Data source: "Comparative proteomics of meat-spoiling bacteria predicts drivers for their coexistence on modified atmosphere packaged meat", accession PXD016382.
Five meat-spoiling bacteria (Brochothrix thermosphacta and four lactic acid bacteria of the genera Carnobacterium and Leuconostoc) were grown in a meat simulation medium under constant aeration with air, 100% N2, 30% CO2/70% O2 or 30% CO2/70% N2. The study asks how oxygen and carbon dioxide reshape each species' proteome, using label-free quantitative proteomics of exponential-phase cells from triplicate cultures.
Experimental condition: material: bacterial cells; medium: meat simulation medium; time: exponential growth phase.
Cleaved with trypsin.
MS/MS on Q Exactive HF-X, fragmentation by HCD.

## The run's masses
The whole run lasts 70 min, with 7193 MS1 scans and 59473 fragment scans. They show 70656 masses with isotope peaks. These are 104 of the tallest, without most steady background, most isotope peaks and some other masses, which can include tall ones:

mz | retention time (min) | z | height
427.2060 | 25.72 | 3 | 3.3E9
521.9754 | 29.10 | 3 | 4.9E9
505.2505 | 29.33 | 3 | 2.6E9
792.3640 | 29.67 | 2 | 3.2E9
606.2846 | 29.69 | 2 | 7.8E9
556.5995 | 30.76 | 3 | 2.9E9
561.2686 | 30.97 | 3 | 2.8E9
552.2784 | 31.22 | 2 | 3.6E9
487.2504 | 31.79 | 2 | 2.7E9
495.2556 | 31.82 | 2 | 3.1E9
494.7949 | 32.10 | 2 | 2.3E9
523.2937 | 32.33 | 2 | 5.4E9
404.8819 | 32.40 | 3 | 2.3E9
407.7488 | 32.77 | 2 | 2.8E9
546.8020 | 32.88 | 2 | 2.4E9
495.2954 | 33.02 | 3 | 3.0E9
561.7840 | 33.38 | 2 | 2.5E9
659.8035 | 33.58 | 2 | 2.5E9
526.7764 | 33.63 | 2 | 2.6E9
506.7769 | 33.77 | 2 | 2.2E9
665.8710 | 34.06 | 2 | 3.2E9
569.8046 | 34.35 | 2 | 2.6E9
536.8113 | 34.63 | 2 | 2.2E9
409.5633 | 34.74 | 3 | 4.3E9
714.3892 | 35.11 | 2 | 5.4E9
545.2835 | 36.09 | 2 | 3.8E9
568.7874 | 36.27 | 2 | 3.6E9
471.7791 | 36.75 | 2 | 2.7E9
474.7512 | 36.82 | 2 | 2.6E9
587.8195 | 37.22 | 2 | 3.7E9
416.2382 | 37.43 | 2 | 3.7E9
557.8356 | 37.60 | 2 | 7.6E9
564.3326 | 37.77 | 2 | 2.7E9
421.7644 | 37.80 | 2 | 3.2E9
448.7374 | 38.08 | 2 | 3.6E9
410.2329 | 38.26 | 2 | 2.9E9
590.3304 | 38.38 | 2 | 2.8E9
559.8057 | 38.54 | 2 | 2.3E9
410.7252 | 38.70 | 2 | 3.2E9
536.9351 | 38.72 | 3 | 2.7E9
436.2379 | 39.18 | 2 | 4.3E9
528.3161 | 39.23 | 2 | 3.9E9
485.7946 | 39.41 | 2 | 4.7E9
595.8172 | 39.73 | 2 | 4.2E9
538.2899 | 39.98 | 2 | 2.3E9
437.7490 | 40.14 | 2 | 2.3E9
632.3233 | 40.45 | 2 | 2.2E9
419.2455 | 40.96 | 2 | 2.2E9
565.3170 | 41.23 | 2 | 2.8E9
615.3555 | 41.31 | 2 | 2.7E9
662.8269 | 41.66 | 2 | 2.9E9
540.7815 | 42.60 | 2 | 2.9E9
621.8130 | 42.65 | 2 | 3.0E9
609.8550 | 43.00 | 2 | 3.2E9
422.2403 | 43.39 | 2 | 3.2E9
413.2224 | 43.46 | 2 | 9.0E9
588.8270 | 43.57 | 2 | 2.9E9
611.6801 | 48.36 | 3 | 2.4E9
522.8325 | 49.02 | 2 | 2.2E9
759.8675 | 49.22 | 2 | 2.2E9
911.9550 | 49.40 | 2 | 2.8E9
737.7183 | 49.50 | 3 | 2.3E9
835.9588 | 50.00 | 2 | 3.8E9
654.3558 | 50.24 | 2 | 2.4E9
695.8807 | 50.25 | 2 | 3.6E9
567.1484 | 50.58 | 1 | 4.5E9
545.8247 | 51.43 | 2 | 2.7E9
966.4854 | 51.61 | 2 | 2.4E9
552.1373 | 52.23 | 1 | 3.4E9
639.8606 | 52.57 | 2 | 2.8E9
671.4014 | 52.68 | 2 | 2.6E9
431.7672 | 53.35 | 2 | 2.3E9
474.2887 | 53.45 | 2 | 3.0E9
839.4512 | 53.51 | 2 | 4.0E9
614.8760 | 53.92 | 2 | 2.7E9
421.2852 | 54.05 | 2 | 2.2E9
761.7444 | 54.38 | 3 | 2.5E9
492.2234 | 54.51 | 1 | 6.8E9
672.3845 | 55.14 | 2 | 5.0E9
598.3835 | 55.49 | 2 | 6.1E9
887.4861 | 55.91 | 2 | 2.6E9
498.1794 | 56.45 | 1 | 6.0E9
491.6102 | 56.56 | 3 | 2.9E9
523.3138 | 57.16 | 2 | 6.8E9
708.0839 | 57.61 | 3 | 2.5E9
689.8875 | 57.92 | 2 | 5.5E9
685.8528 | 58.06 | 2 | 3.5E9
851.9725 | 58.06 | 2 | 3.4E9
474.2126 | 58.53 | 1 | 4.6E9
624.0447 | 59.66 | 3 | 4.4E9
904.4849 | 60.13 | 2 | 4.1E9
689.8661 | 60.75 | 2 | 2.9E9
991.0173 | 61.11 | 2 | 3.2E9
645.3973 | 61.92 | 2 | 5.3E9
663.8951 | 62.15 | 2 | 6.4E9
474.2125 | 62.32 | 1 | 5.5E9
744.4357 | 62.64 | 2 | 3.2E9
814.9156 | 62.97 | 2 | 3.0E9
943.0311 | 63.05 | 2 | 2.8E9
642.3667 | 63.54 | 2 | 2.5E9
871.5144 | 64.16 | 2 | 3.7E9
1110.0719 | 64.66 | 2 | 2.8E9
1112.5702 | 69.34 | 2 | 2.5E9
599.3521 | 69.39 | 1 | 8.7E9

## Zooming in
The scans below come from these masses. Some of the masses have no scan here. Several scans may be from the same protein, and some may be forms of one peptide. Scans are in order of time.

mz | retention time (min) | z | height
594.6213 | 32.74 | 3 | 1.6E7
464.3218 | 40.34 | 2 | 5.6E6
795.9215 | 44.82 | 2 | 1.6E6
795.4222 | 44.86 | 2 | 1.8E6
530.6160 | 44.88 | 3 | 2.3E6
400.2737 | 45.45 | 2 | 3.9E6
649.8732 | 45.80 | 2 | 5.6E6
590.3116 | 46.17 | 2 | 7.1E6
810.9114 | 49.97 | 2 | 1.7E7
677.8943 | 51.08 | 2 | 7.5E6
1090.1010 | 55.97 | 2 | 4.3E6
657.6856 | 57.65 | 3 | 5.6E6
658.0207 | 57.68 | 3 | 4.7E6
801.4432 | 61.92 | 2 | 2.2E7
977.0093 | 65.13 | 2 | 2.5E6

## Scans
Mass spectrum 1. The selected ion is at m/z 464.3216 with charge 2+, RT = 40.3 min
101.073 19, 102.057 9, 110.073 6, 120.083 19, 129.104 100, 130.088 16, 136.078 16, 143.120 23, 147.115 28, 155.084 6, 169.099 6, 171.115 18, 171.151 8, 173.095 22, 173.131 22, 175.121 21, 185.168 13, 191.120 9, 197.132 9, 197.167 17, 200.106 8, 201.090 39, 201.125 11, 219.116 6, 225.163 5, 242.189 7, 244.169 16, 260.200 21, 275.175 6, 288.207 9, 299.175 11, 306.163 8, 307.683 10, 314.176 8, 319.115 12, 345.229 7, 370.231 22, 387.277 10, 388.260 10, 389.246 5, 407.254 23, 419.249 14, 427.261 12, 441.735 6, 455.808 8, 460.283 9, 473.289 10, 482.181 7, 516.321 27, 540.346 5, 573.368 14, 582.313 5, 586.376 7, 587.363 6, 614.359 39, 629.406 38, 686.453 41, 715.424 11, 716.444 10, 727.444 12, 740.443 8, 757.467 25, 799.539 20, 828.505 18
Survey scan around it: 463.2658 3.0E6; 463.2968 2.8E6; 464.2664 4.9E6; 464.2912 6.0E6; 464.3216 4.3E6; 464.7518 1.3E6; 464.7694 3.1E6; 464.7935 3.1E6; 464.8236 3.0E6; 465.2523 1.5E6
What each peak is: 147.12 = y1, 260.20 = y2, 389.25 = y3, 460.28 = y4, 573.37 = y5, 686.45 = y6, 799.54 = y7, 242.19 = b2, 129.10 = y1-H2O, 130.09 = y1-NH3, 225.16 = b2-NH3, 455.81 = precursor-NH3++, 102.06 = immonium E
First choice: KIILAELK (confidence 99%)
Protein: 5-formyltetrahydrofolate cyclo-ligase (CKN69_12270, A0A7Z8CYE5)
Probable co-eluting peptide: AELPELGAK [z=2] - 201.09 = b2, 275.18 = y3, 314.18 = b3, 388.26 = y4, 614.36 = y6, 727.44 = y7

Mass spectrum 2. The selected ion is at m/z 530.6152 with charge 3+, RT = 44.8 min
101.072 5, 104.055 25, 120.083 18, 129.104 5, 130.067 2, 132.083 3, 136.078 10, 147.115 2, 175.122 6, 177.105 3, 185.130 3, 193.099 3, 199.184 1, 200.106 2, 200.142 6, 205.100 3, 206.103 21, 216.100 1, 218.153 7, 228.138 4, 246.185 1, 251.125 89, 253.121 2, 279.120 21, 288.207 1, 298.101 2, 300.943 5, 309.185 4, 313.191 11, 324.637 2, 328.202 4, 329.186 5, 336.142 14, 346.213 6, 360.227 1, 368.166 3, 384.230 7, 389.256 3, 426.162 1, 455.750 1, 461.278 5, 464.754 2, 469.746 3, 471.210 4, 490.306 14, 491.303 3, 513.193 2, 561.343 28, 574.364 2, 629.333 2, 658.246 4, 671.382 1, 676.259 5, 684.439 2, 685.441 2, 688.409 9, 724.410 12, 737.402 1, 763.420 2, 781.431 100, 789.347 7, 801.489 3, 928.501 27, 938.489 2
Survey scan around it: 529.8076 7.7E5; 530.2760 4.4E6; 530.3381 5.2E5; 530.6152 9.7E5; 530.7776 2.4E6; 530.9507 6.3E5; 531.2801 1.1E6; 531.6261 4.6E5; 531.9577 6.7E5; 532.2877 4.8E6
What each peak is: 147.12 = y1, 246.19 = y2, 360.23 = y3, 461.28 = y4, 574.36 = y5, 688.41 = y6, 801.49 = y7, 298.10 = b2, 426.16 = b3, 513.19 = b4, 676.26 = b5, 789.35 = b6, 129.10 = y1-H2O, 671.38 = y6-NH3, 658.25 = b5-H2O, 101.07 = immonium Q, 136.08 = immonium Y
First choice: C[Carbamidomethyl]HQSYLINLTNVK (confidence 90%)
Protein: DNA-binding response regulator (CKN69_12950, A0A2R8A2E9)

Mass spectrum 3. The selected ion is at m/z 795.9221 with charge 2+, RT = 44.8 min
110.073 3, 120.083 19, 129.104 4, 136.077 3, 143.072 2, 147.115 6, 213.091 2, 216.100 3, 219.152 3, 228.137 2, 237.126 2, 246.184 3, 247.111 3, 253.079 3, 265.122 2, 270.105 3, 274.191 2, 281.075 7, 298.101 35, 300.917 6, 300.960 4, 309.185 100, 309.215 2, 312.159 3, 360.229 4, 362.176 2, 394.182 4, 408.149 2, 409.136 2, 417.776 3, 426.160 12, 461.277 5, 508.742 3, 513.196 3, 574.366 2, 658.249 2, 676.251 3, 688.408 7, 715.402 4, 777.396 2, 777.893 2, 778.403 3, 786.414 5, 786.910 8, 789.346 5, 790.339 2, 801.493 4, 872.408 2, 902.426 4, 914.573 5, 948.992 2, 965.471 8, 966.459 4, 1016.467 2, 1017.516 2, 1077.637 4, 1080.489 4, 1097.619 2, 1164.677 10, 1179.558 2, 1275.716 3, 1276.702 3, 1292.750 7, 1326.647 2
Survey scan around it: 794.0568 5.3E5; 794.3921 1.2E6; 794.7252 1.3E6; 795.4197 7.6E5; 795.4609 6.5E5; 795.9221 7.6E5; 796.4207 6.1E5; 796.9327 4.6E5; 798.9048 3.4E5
What each peak is: 147.12 = y1, 246.18 = y2, 360.23 = y3, 461.28 = y4, 574.37 = y5, 688.41 = y6, 801.49 = y7, 914.57 = y8, 1077.64 = y9, 1164.68 = y10, 1292.75 = y11, 715.40 = y12++, 298.10 = b2, 426.16 = b3, 513.20 = b4, 676.25 = b5, 789.35 = b6, 902.43 = b7, 1016.47 = b8, 508.74 = b8++, 129.10 = y1-H2O, 1275.72 = y11-NH3, 408.15 = b3-H2O, 409.14 = b3-NH3, 658.25 = b5-H2O, 1326.65 = b11-H2O, 270.11 = a2, 786.41 = precursor-H2O++, 786.91 = precursor-NH3++, 216.10 = QS internal, 228.14 = IN internal, 110.07 = immonium H, 136.08 = immonium Y
First choice: C[Carbamidomethyl]HQSYLINLTNVK isolated at M+1 (confidence 99%)
Protein: DNA-binding response regulator (CKN69_12950, A0A2R8A2E9)

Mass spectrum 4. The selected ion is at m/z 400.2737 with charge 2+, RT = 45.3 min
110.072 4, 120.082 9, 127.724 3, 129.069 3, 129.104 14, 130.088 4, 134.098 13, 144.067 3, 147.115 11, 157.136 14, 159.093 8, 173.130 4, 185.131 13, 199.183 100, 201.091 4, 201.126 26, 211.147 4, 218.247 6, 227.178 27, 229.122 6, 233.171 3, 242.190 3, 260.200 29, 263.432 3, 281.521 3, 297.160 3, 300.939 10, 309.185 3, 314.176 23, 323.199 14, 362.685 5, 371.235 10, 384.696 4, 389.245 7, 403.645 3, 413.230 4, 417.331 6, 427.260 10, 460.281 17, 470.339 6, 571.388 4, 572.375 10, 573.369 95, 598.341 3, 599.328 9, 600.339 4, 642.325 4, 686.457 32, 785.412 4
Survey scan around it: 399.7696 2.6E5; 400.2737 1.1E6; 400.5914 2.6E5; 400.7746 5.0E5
Relative to scan 1, this peptide measures about 128.10 Da lighter. The peaks in common include that scan's y1, y2, y3, y4, y5 and y6.
What each peak is: 147.12 = y1, 260.20 = y2, 389.25 = y3, 460.28 = y4, 573.37 = y5, 686.46 = y6, 227.18 = b2, 129.10 = y1-H2O, 130.09 = y1-NH3, 242.19 = y2-H2O, 371.24 = y3-H2O, 199.18 = a2, 157.14 = LA-CO internal, 185.13 = LA internal, 201.09 = AE internal, 314.18 = LAE internal, 427.26 = ILAE internal
First choice: IILAELK (confidence 99%)
Protein: 5-formyltetrahydrofolate cyclo-ligase (CKN69_12270, A0A7Z8CYE5)

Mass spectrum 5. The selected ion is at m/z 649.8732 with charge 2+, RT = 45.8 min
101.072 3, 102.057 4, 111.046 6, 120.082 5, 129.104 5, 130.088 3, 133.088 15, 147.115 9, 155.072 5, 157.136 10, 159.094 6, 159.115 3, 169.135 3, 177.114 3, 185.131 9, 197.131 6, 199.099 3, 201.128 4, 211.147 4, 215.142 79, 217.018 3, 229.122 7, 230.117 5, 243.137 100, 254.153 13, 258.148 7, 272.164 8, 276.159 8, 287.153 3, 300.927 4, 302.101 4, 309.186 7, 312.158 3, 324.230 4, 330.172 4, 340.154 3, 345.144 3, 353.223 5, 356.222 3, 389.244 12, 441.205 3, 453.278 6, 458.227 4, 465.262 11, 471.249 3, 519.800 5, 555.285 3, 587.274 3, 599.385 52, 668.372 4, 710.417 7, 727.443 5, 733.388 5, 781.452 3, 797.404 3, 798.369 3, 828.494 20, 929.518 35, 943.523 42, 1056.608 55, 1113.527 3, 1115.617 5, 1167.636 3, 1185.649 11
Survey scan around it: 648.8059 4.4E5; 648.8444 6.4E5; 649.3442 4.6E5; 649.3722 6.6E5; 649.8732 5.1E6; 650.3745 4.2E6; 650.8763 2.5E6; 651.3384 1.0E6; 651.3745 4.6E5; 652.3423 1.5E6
What each peak is: 147.12 = y1, 276.16 = y2, 389.24 = y3, 599.39 = y5, 727.44 = y6, 828.49 = y7, 943.52 = y8, 1056.61 = y9, 1185.65 = y10, 243.14 = b2, 356.22 = b3, 471.25 = b4, 129.10 = y1-H2O, 130.09 = y1-NH3, 258.15 = y2-H2O, 710.42 = y6-NH3, 519.80 = y9-H2O++, 1167.64 = y10-H2O, 215.14 = a2, 201.13 = ID-CO internal, 211.15 = PI internal, 229.12 = ID internal, 230.12 = TQ internal, 312.16 = IDT-H2O internal, 324.23 = PII internal, 330.17 = IDT internal, 345.14 = DTQ internal, 453.28 = PIIE internal, 458.23 = IDTQ internal, 101.07 = immonium Q, 102.06 = immonium E
First choice: IEIDTQPIIEK (confidence 99%)
Protein: 5-formyltetrahydrofolate cyclo-ligase (CKN69_12270, A0A7Z8CYE5)

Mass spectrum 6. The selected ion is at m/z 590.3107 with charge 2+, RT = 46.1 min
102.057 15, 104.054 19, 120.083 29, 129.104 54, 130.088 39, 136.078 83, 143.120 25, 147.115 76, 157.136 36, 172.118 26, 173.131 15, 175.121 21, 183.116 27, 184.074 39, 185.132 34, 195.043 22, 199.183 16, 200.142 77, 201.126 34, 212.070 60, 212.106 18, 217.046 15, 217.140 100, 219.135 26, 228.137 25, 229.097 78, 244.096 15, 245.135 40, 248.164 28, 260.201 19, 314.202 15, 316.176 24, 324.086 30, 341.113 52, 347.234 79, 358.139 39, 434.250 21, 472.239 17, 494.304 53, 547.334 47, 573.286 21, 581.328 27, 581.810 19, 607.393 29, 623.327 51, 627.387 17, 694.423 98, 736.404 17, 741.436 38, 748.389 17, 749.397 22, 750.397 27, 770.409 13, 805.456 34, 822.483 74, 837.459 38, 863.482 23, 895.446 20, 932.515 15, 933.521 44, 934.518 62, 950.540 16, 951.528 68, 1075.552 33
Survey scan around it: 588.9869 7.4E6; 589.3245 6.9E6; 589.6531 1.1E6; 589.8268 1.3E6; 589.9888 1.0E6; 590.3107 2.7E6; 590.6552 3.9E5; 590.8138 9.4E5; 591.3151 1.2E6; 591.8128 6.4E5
What each peak is: 147.12 = y1, 260.20 = y2, 347.23 = y3, 494.30 = y4, 607.39 = y5, 694.42 = y6, 822.48 = y7, 951.53 = y8, 229.10 = b2, 358.14 = b3, 129.10 = y1-H2O, 130.09 = y1-NH3, 805.46 = y7-NH3, 933.52 = y8-H2O, 212.07 = b2-NH3, 341.11 = b3-NH3, 102.06 = immonium E, 120.08 = immonium F
First choice: NNEQSLFSIK (confidence 99%)
Protein: DNA-binding response regulator (CKN69_12950, A0A2R8A2E9)
Probable co-eluting peptide: QTITIYDVAR [z=2] - 175.12 = y1, 623.33 = y5, 736.40 = y6, 837.46 = y7, 950.54 = y8

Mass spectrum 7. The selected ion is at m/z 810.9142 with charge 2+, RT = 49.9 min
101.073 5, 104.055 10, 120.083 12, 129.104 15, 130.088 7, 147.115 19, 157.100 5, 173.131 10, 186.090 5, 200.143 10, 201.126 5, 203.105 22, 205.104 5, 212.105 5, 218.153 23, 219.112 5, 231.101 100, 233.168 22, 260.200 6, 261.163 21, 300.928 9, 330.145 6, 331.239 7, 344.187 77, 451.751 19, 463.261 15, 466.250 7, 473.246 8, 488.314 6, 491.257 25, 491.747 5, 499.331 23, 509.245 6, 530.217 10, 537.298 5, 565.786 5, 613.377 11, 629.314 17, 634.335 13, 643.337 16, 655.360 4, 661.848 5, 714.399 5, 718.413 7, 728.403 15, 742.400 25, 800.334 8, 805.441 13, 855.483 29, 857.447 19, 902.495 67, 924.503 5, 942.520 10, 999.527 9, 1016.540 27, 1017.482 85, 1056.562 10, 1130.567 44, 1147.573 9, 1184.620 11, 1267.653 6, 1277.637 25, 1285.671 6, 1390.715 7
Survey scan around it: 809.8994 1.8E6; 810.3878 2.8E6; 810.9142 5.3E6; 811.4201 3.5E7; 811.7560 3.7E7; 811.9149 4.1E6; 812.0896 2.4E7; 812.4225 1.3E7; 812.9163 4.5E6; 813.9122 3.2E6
What each peak is: 147.12 = y1, 218.15 = y2, 331.24 = y3, 499.33 = y5, 613.38 = y6, 728.40 = y7, 857.45 = y8, 1017.48 = y9, 509.25 = y9++, 1130.57 = y10, 565.79 = y10++, 1277.64 = y11, 1390.72 = y12, 231.10 = b2, 344.19 = b3, 491.26 = b4, 129.10 = y1-H2O, 130.09 = y1-NH3, 200.14 = y2-H2O, 201.13 = y2-NH3, 473.25 = b4-H2O, 203.11 = a2, 463.26 = a4, 212.11 = NP internal, 233.17 = LF-CO internal, 261.16 = LF internal, 120.08 = immonium F
First choice: TELFIC[Carbamidomethyl]EDNPAIAK (confidence 99%)
Protein: DNA-binding response regulator (CKN69_12950, A0A2R8A2E9)
Probable co-eluting peptide: SLGAHYIISGGQTMNPSTEDILK [z=3] - 260.20 = y2, 466.25 = b5, 488.31 = y4, 629.31 = b6, 718.41 = y6, 742.40 = b7, 805.44 = y7, 855.48 = b8, 902.50 = y8, 942.52 = b9, 1016.54 = y9, 1056.56 = b11, 1184.62 = b12, 1285.67 = b13

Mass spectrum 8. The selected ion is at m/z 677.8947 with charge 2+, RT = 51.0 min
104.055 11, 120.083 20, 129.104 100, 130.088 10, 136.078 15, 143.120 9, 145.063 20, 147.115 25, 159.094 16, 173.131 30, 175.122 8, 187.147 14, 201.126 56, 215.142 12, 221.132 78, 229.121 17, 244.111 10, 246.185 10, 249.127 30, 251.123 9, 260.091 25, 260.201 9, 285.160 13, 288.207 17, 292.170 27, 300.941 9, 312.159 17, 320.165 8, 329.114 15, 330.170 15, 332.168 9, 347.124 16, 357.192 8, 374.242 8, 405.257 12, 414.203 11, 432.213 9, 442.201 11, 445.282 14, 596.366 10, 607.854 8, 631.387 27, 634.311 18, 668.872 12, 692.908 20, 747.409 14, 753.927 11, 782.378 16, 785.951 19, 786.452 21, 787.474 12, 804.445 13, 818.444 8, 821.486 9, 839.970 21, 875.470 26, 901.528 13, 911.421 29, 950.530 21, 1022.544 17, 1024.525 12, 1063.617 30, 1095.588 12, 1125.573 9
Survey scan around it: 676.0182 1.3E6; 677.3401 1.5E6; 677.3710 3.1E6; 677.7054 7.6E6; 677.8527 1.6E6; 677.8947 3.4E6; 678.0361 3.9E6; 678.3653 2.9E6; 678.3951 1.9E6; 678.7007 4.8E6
What each peak is: 147.12 = y1, 246.19 = y2, 821.49 = y7, 950.53 = y8, 1063.62 = y9, 596.37 = y10++, 292.17 = b2, 405.26 = b3, 129.10 = y1-H2O, 130.09 = y1-NH3, 136.08 = immonium Y
First choice: YKIEALDYIVK (confidence 99%)
Protein: DNA-binding response regulator (CKN69_12950, A0A2R8A2E9)
Probable co-eluting peptide: SGDSLWGIANKNGVSVANLK [z=3] - 145.06 = b2, 260.09 = b3, 260.20 = y2, 347.12 = b4, 374.24 = y3, 445.28 = y4, 631.39 = y6, 787.47 = y8, 901.53 = y9

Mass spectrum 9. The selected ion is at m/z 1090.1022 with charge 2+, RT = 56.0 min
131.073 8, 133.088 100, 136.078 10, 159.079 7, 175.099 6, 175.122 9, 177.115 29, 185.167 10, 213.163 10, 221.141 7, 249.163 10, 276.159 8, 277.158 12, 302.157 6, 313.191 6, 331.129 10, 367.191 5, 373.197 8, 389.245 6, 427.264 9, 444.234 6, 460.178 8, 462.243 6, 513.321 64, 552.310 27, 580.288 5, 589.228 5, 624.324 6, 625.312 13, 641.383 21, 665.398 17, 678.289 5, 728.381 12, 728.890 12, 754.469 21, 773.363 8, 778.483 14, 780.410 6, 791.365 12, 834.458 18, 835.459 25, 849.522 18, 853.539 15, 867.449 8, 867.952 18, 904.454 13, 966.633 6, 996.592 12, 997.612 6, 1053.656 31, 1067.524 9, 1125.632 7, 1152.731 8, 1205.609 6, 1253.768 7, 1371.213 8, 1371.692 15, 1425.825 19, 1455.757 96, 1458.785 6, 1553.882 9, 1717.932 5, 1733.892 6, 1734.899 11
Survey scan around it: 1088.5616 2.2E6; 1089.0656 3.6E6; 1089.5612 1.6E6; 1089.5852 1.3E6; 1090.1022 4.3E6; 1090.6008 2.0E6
What each peak is: 175.12 = y1, 513.32 = y4, 641.38 = y5, 754.47 = y6, 853.54 = y7, 966.63 = y8, 1053.66 = y9, 1152.73 = y10, 1253.77 = y11, 1425.83 = y13, 1553.88 = y14, 277.16 = b2, 462.24 = b4, 625.31 = b5, 444.23 = b4-H2O, 249.16 = a2, 136.08 = immonium Y
First choice: YLANYQGDTVSLVLQPQIR isolated at M+1 (confidence 99%)
Protein: 5-formyltetrahydrofolate cyclo-ligase (CKN69_12270, A0A7Z8CYE5)

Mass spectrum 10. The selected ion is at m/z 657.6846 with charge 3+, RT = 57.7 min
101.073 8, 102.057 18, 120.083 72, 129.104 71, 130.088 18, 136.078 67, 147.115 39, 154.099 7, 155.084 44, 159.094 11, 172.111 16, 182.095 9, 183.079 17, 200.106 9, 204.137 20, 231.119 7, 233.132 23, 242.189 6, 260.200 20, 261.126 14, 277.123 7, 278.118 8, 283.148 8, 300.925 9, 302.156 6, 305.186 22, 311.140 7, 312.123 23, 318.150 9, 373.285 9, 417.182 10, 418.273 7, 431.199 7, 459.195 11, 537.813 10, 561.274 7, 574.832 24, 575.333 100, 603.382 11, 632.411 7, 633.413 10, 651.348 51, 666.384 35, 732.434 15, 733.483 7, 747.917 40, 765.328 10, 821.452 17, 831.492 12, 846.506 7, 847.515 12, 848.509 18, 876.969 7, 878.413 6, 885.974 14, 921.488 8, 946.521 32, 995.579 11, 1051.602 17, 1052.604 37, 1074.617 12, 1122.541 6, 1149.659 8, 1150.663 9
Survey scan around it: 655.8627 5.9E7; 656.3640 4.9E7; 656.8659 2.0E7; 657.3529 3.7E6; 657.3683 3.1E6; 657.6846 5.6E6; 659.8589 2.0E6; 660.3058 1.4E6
What each peak is: 147.12 = y1, 260.20 = y2, 373.29 = y3, 603.38 = y5, 831.49 = y7, 946.52 = y8, 1074.62 = y9, 537.81 = y9++, 666.38 = y12++, 747.92 = y13++, 821.45 = y14++, 885.97 = y15++, 921.49 = y16++, 200.11 = b2, 129.10 = y1-H2O, 130.09 = y1-NH3, 242.19 = y2-H2O, 876.97 = y15-H2O++, 182.10 = b2-H2O, 183.08 = b2-NH3, 311.14 = b3-H2O, 312.12 = b3-NH3, 459.20 = b4-NH3, 765.33 = b7-H2O, 878.41 = b8-H2O, 561.27 = b10-H2O++, 101.07 = a1, 172.11 = a2, 651.35 = precursor-H2O+++, 277.12 = EF internal, 102.06 = immonium E, 120.08 = immonium F, 136.08 = immonium Y
First choice: QAEFYGSLKDVETELLK isolated at M+1 (confidence 99%)
Protein: DNA-binding response regulator (CKN69_12950, A0A2R8A2E9)

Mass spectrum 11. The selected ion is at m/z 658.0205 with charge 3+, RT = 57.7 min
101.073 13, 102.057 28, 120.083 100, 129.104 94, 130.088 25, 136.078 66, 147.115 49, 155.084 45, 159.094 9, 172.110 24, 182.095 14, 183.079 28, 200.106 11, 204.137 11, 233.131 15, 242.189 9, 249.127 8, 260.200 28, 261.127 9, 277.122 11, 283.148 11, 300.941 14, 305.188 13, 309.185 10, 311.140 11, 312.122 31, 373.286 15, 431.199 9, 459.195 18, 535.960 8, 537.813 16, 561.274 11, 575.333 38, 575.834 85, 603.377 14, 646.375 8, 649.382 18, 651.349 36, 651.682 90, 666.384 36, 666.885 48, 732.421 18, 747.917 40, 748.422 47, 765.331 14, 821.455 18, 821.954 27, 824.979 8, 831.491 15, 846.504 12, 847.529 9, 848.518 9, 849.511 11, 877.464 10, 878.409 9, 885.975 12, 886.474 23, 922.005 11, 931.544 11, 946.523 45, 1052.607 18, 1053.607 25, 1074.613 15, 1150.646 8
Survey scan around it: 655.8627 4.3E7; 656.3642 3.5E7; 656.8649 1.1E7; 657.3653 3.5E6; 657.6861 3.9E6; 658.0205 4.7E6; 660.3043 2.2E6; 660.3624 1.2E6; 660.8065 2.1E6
What each peak is: 147.12 = y1, 260.20 = y2, 373.29 = y3, 603.38 = y5, 732.42 = y6, 831.49 = y7, 946.52 = y8, 1074.61 = y9, 537.81 = y9++, 666.38 = y12++, 747.92 = y13++, 821.46 = y14++, 885.98 = y15++, 200.11 = b2, 129.10 = y1-H2O, 130.09 = y1-NH3, 242.19 = y2-H2O, 877.46 = y15-NH3++, 182.10 = b2-H2O, 183.08 = b2-NH3, 311.14 = b3-H2O, 312.12 = b3-NH3, 459.20 = b4-NH3, 765.33 = b7-H2O, 878.41 = b8-H2O, 561.27 = b10-H2O++, 101.07 = a1, 172.11 = a2, 651.35 = precursor-H2O+++, 651.68 = precursor-NH3+++, 249.13 = EF-CO internal, 277.12 = EF internal, 102.06 = immonium E, 120.08 = immonium F, 136.08 = immonium Y, 666.89 = y12++ 13C, 748.42 = y13++ 13C, 821.95 = y14++ 13C, 886.47 = y15++ 13C
First choice: QAEFYGSLKDVETELLK isolated at M+2 (confidence 99%)
Protein: DNA-binding response regulator (CKN69_12950, A0A2R8A2E9)

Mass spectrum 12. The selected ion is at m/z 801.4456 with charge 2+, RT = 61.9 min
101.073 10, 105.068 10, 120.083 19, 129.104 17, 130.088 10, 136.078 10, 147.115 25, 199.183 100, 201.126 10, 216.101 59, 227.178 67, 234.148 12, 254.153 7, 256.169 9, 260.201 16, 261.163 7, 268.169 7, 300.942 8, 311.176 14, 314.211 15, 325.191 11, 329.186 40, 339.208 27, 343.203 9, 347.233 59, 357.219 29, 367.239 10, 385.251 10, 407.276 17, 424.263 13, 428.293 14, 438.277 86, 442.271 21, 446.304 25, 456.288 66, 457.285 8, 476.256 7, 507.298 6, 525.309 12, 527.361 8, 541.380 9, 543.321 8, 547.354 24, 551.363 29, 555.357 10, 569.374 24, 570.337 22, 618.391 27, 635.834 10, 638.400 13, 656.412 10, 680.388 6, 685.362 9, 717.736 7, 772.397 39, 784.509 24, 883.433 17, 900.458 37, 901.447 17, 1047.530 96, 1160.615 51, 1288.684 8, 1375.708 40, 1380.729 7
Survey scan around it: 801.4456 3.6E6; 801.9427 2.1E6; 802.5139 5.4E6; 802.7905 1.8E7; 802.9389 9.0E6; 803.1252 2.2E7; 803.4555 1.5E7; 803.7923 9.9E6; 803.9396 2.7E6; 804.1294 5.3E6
What each peak is: 147.12 = y1, 260.20 = y2, 570.34 = y4, 685.36 = y5, 772.40 = y6, 900.46 = y7, 1047.53 = y8, 1160.62 = y9, 1288.68 = y10, 1375.71 = y11, 227.18 = b2, 314.21 = b3, 442.27 = b4, 555.36 = b5, 129.10 = y1-H2O, 130.09 = y1-NH3, 883.43 = y7-NH3, 635.83 = y10-H2O++, 424.26 = b4-H2O, 199.18 = a2, 527.36 = a5, 201.13 = LS internal, 216.10 = SQ internal, 261.16 = LF internal, 311.18 = LSQ-H2O internal, 329.19 = LSQ internal, 476.26 = SQLF internal, 101.07 = immonium Q, 120.08 = immonium F, 136.08 = immonium Y
First choice: LLSQLFQSDYFLK (confidence 99%)
Protein: 5-formyltetrahydrofolate cyclo-ligase (CKN69_12270, A0A7Z8CYE5)

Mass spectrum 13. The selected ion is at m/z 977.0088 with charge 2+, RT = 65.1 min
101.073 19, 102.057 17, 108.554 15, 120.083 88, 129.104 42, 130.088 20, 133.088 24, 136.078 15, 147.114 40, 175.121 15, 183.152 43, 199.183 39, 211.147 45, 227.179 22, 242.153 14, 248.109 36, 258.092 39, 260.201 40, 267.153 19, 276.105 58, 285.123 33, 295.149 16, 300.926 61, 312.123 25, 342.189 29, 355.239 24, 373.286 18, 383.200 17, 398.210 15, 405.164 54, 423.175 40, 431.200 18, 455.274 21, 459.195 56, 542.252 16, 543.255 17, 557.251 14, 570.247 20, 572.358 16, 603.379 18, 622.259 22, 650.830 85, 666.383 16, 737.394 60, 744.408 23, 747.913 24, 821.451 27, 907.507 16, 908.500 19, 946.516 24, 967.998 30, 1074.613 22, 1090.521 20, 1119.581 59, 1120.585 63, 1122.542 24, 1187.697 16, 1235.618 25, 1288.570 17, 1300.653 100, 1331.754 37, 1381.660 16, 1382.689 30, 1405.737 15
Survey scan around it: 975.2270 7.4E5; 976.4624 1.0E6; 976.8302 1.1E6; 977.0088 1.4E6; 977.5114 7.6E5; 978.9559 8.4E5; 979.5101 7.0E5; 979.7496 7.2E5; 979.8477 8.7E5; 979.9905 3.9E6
What each peak is: 147.11 = y1, 260.20 = y2, 373.29 = y3, 603.38 = y5, 946.52 = y8, 1074.61 = y9, 1187.70 = y10, 1331.75 = y12, 666.38 = y12++, 747.91 = y13++, 821.45 = y14++, 312.12 = b3, 459.20 = b4, 622.26 = b5, 1122.54 = b10, 129.10 = y1-H2O, 130.09 = y1-NH3, 431.20 = a4, 968.00 = precursor-H2O++, 101.07 = immonium Q, 102.06 = immonium E, 120.08 = immonium F, 136.08 = immonium Y
First choice: [Gln->pyro-Glu]-QAEFYGSLKDVETELLK (confidence 99%)
Protein: DNA-binding response regulator (CKN69_12950, A0A2R8A2E9)

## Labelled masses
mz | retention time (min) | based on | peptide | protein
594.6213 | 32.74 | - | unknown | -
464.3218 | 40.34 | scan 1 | KIILAELK | 5-formyltetrahydrofolate cyclo-ligase (A0A7Z8CYE5)
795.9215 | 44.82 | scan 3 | C[Carbamidomethyl]HQSYLINLTNVK isolated at M+1 | DNA-binding response regulator (A0A2R8A2E9)
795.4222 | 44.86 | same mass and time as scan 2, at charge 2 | C[Carbamidomethyl]HQSYLINLTNVK | DNA-binding response regulator (A0A2R8A2E9)
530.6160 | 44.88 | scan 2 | C[Carbamidomethyl]HQSYLINLTNVK | DNA-binding response regulator (A0A2R8A2E9)
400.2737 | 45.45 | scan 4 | IILAELK | 5-formyltetrahydrofolate cyclo-ligase (A0A7Z8CYE5)
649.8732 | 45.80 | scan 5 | IEIDTQPIIEK | 5-formyltetrahydrofolate cyclo-ligase (A0A7Z8CYE5)
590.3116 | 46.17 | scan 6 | NNEQSLFSIK | DNA-binding response regulator (A0A2R8A2E9)
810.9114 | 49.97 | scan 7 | TELFIC[Carbamidomethyl]EDNPAIAK | DNA-binding response regulator (A0A2R8A2E9)
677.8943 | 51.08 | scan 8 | YKIEALDYIVK | DNA-binding response regulator (A0A2R8A2E9)
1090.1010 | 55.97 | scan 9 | YLANYQGDTVSLVLQPQIR isolated at M+1 | 5-formyltetrahydrofolate cyclo-ligase (A0A7Z8CYE5)
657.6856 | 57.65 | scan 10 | QAEFYGSLKDVETELLK isolated at M+1 | DNA-binding response regulator (A0A2R8A2E9)
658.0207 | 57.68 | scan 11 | QAEFYGSLKDVETELLK isolated at M+2 | DNA-binding response regulator (A0A2R8A2E9)
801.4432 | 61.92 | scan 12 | LLSQLFQSDYFLK | 5-formyltetrahydrofolate cyclo-ligase (A0A7Z8CYE5)
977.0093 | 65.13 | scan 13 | [Gln->pyro-Glu]-QAEFYGSLKDVETELLK | DNA-binding response regulator (A0A2R8A2E9)

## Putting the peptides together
- Scans 1, 4, 5, 9 and 12: 5 peptides of 5-formyltetrahydrofolate cyclo-ligase (CKN69_12270, A0A7Z8CYE5). These scans cover residues 8-15, 29-41, 53-63 and 142-160 of its 178 residues.
- Scans 2, 3, 6, 7, 8, 10, 11 and 13: 5 peptides of DNA-binding response regulator (CKN69_12950, A0A2R8A2E9). These scans cover residues 2-15, 102-112, 136-145, 178-194 and 200-212 of its 246 residues.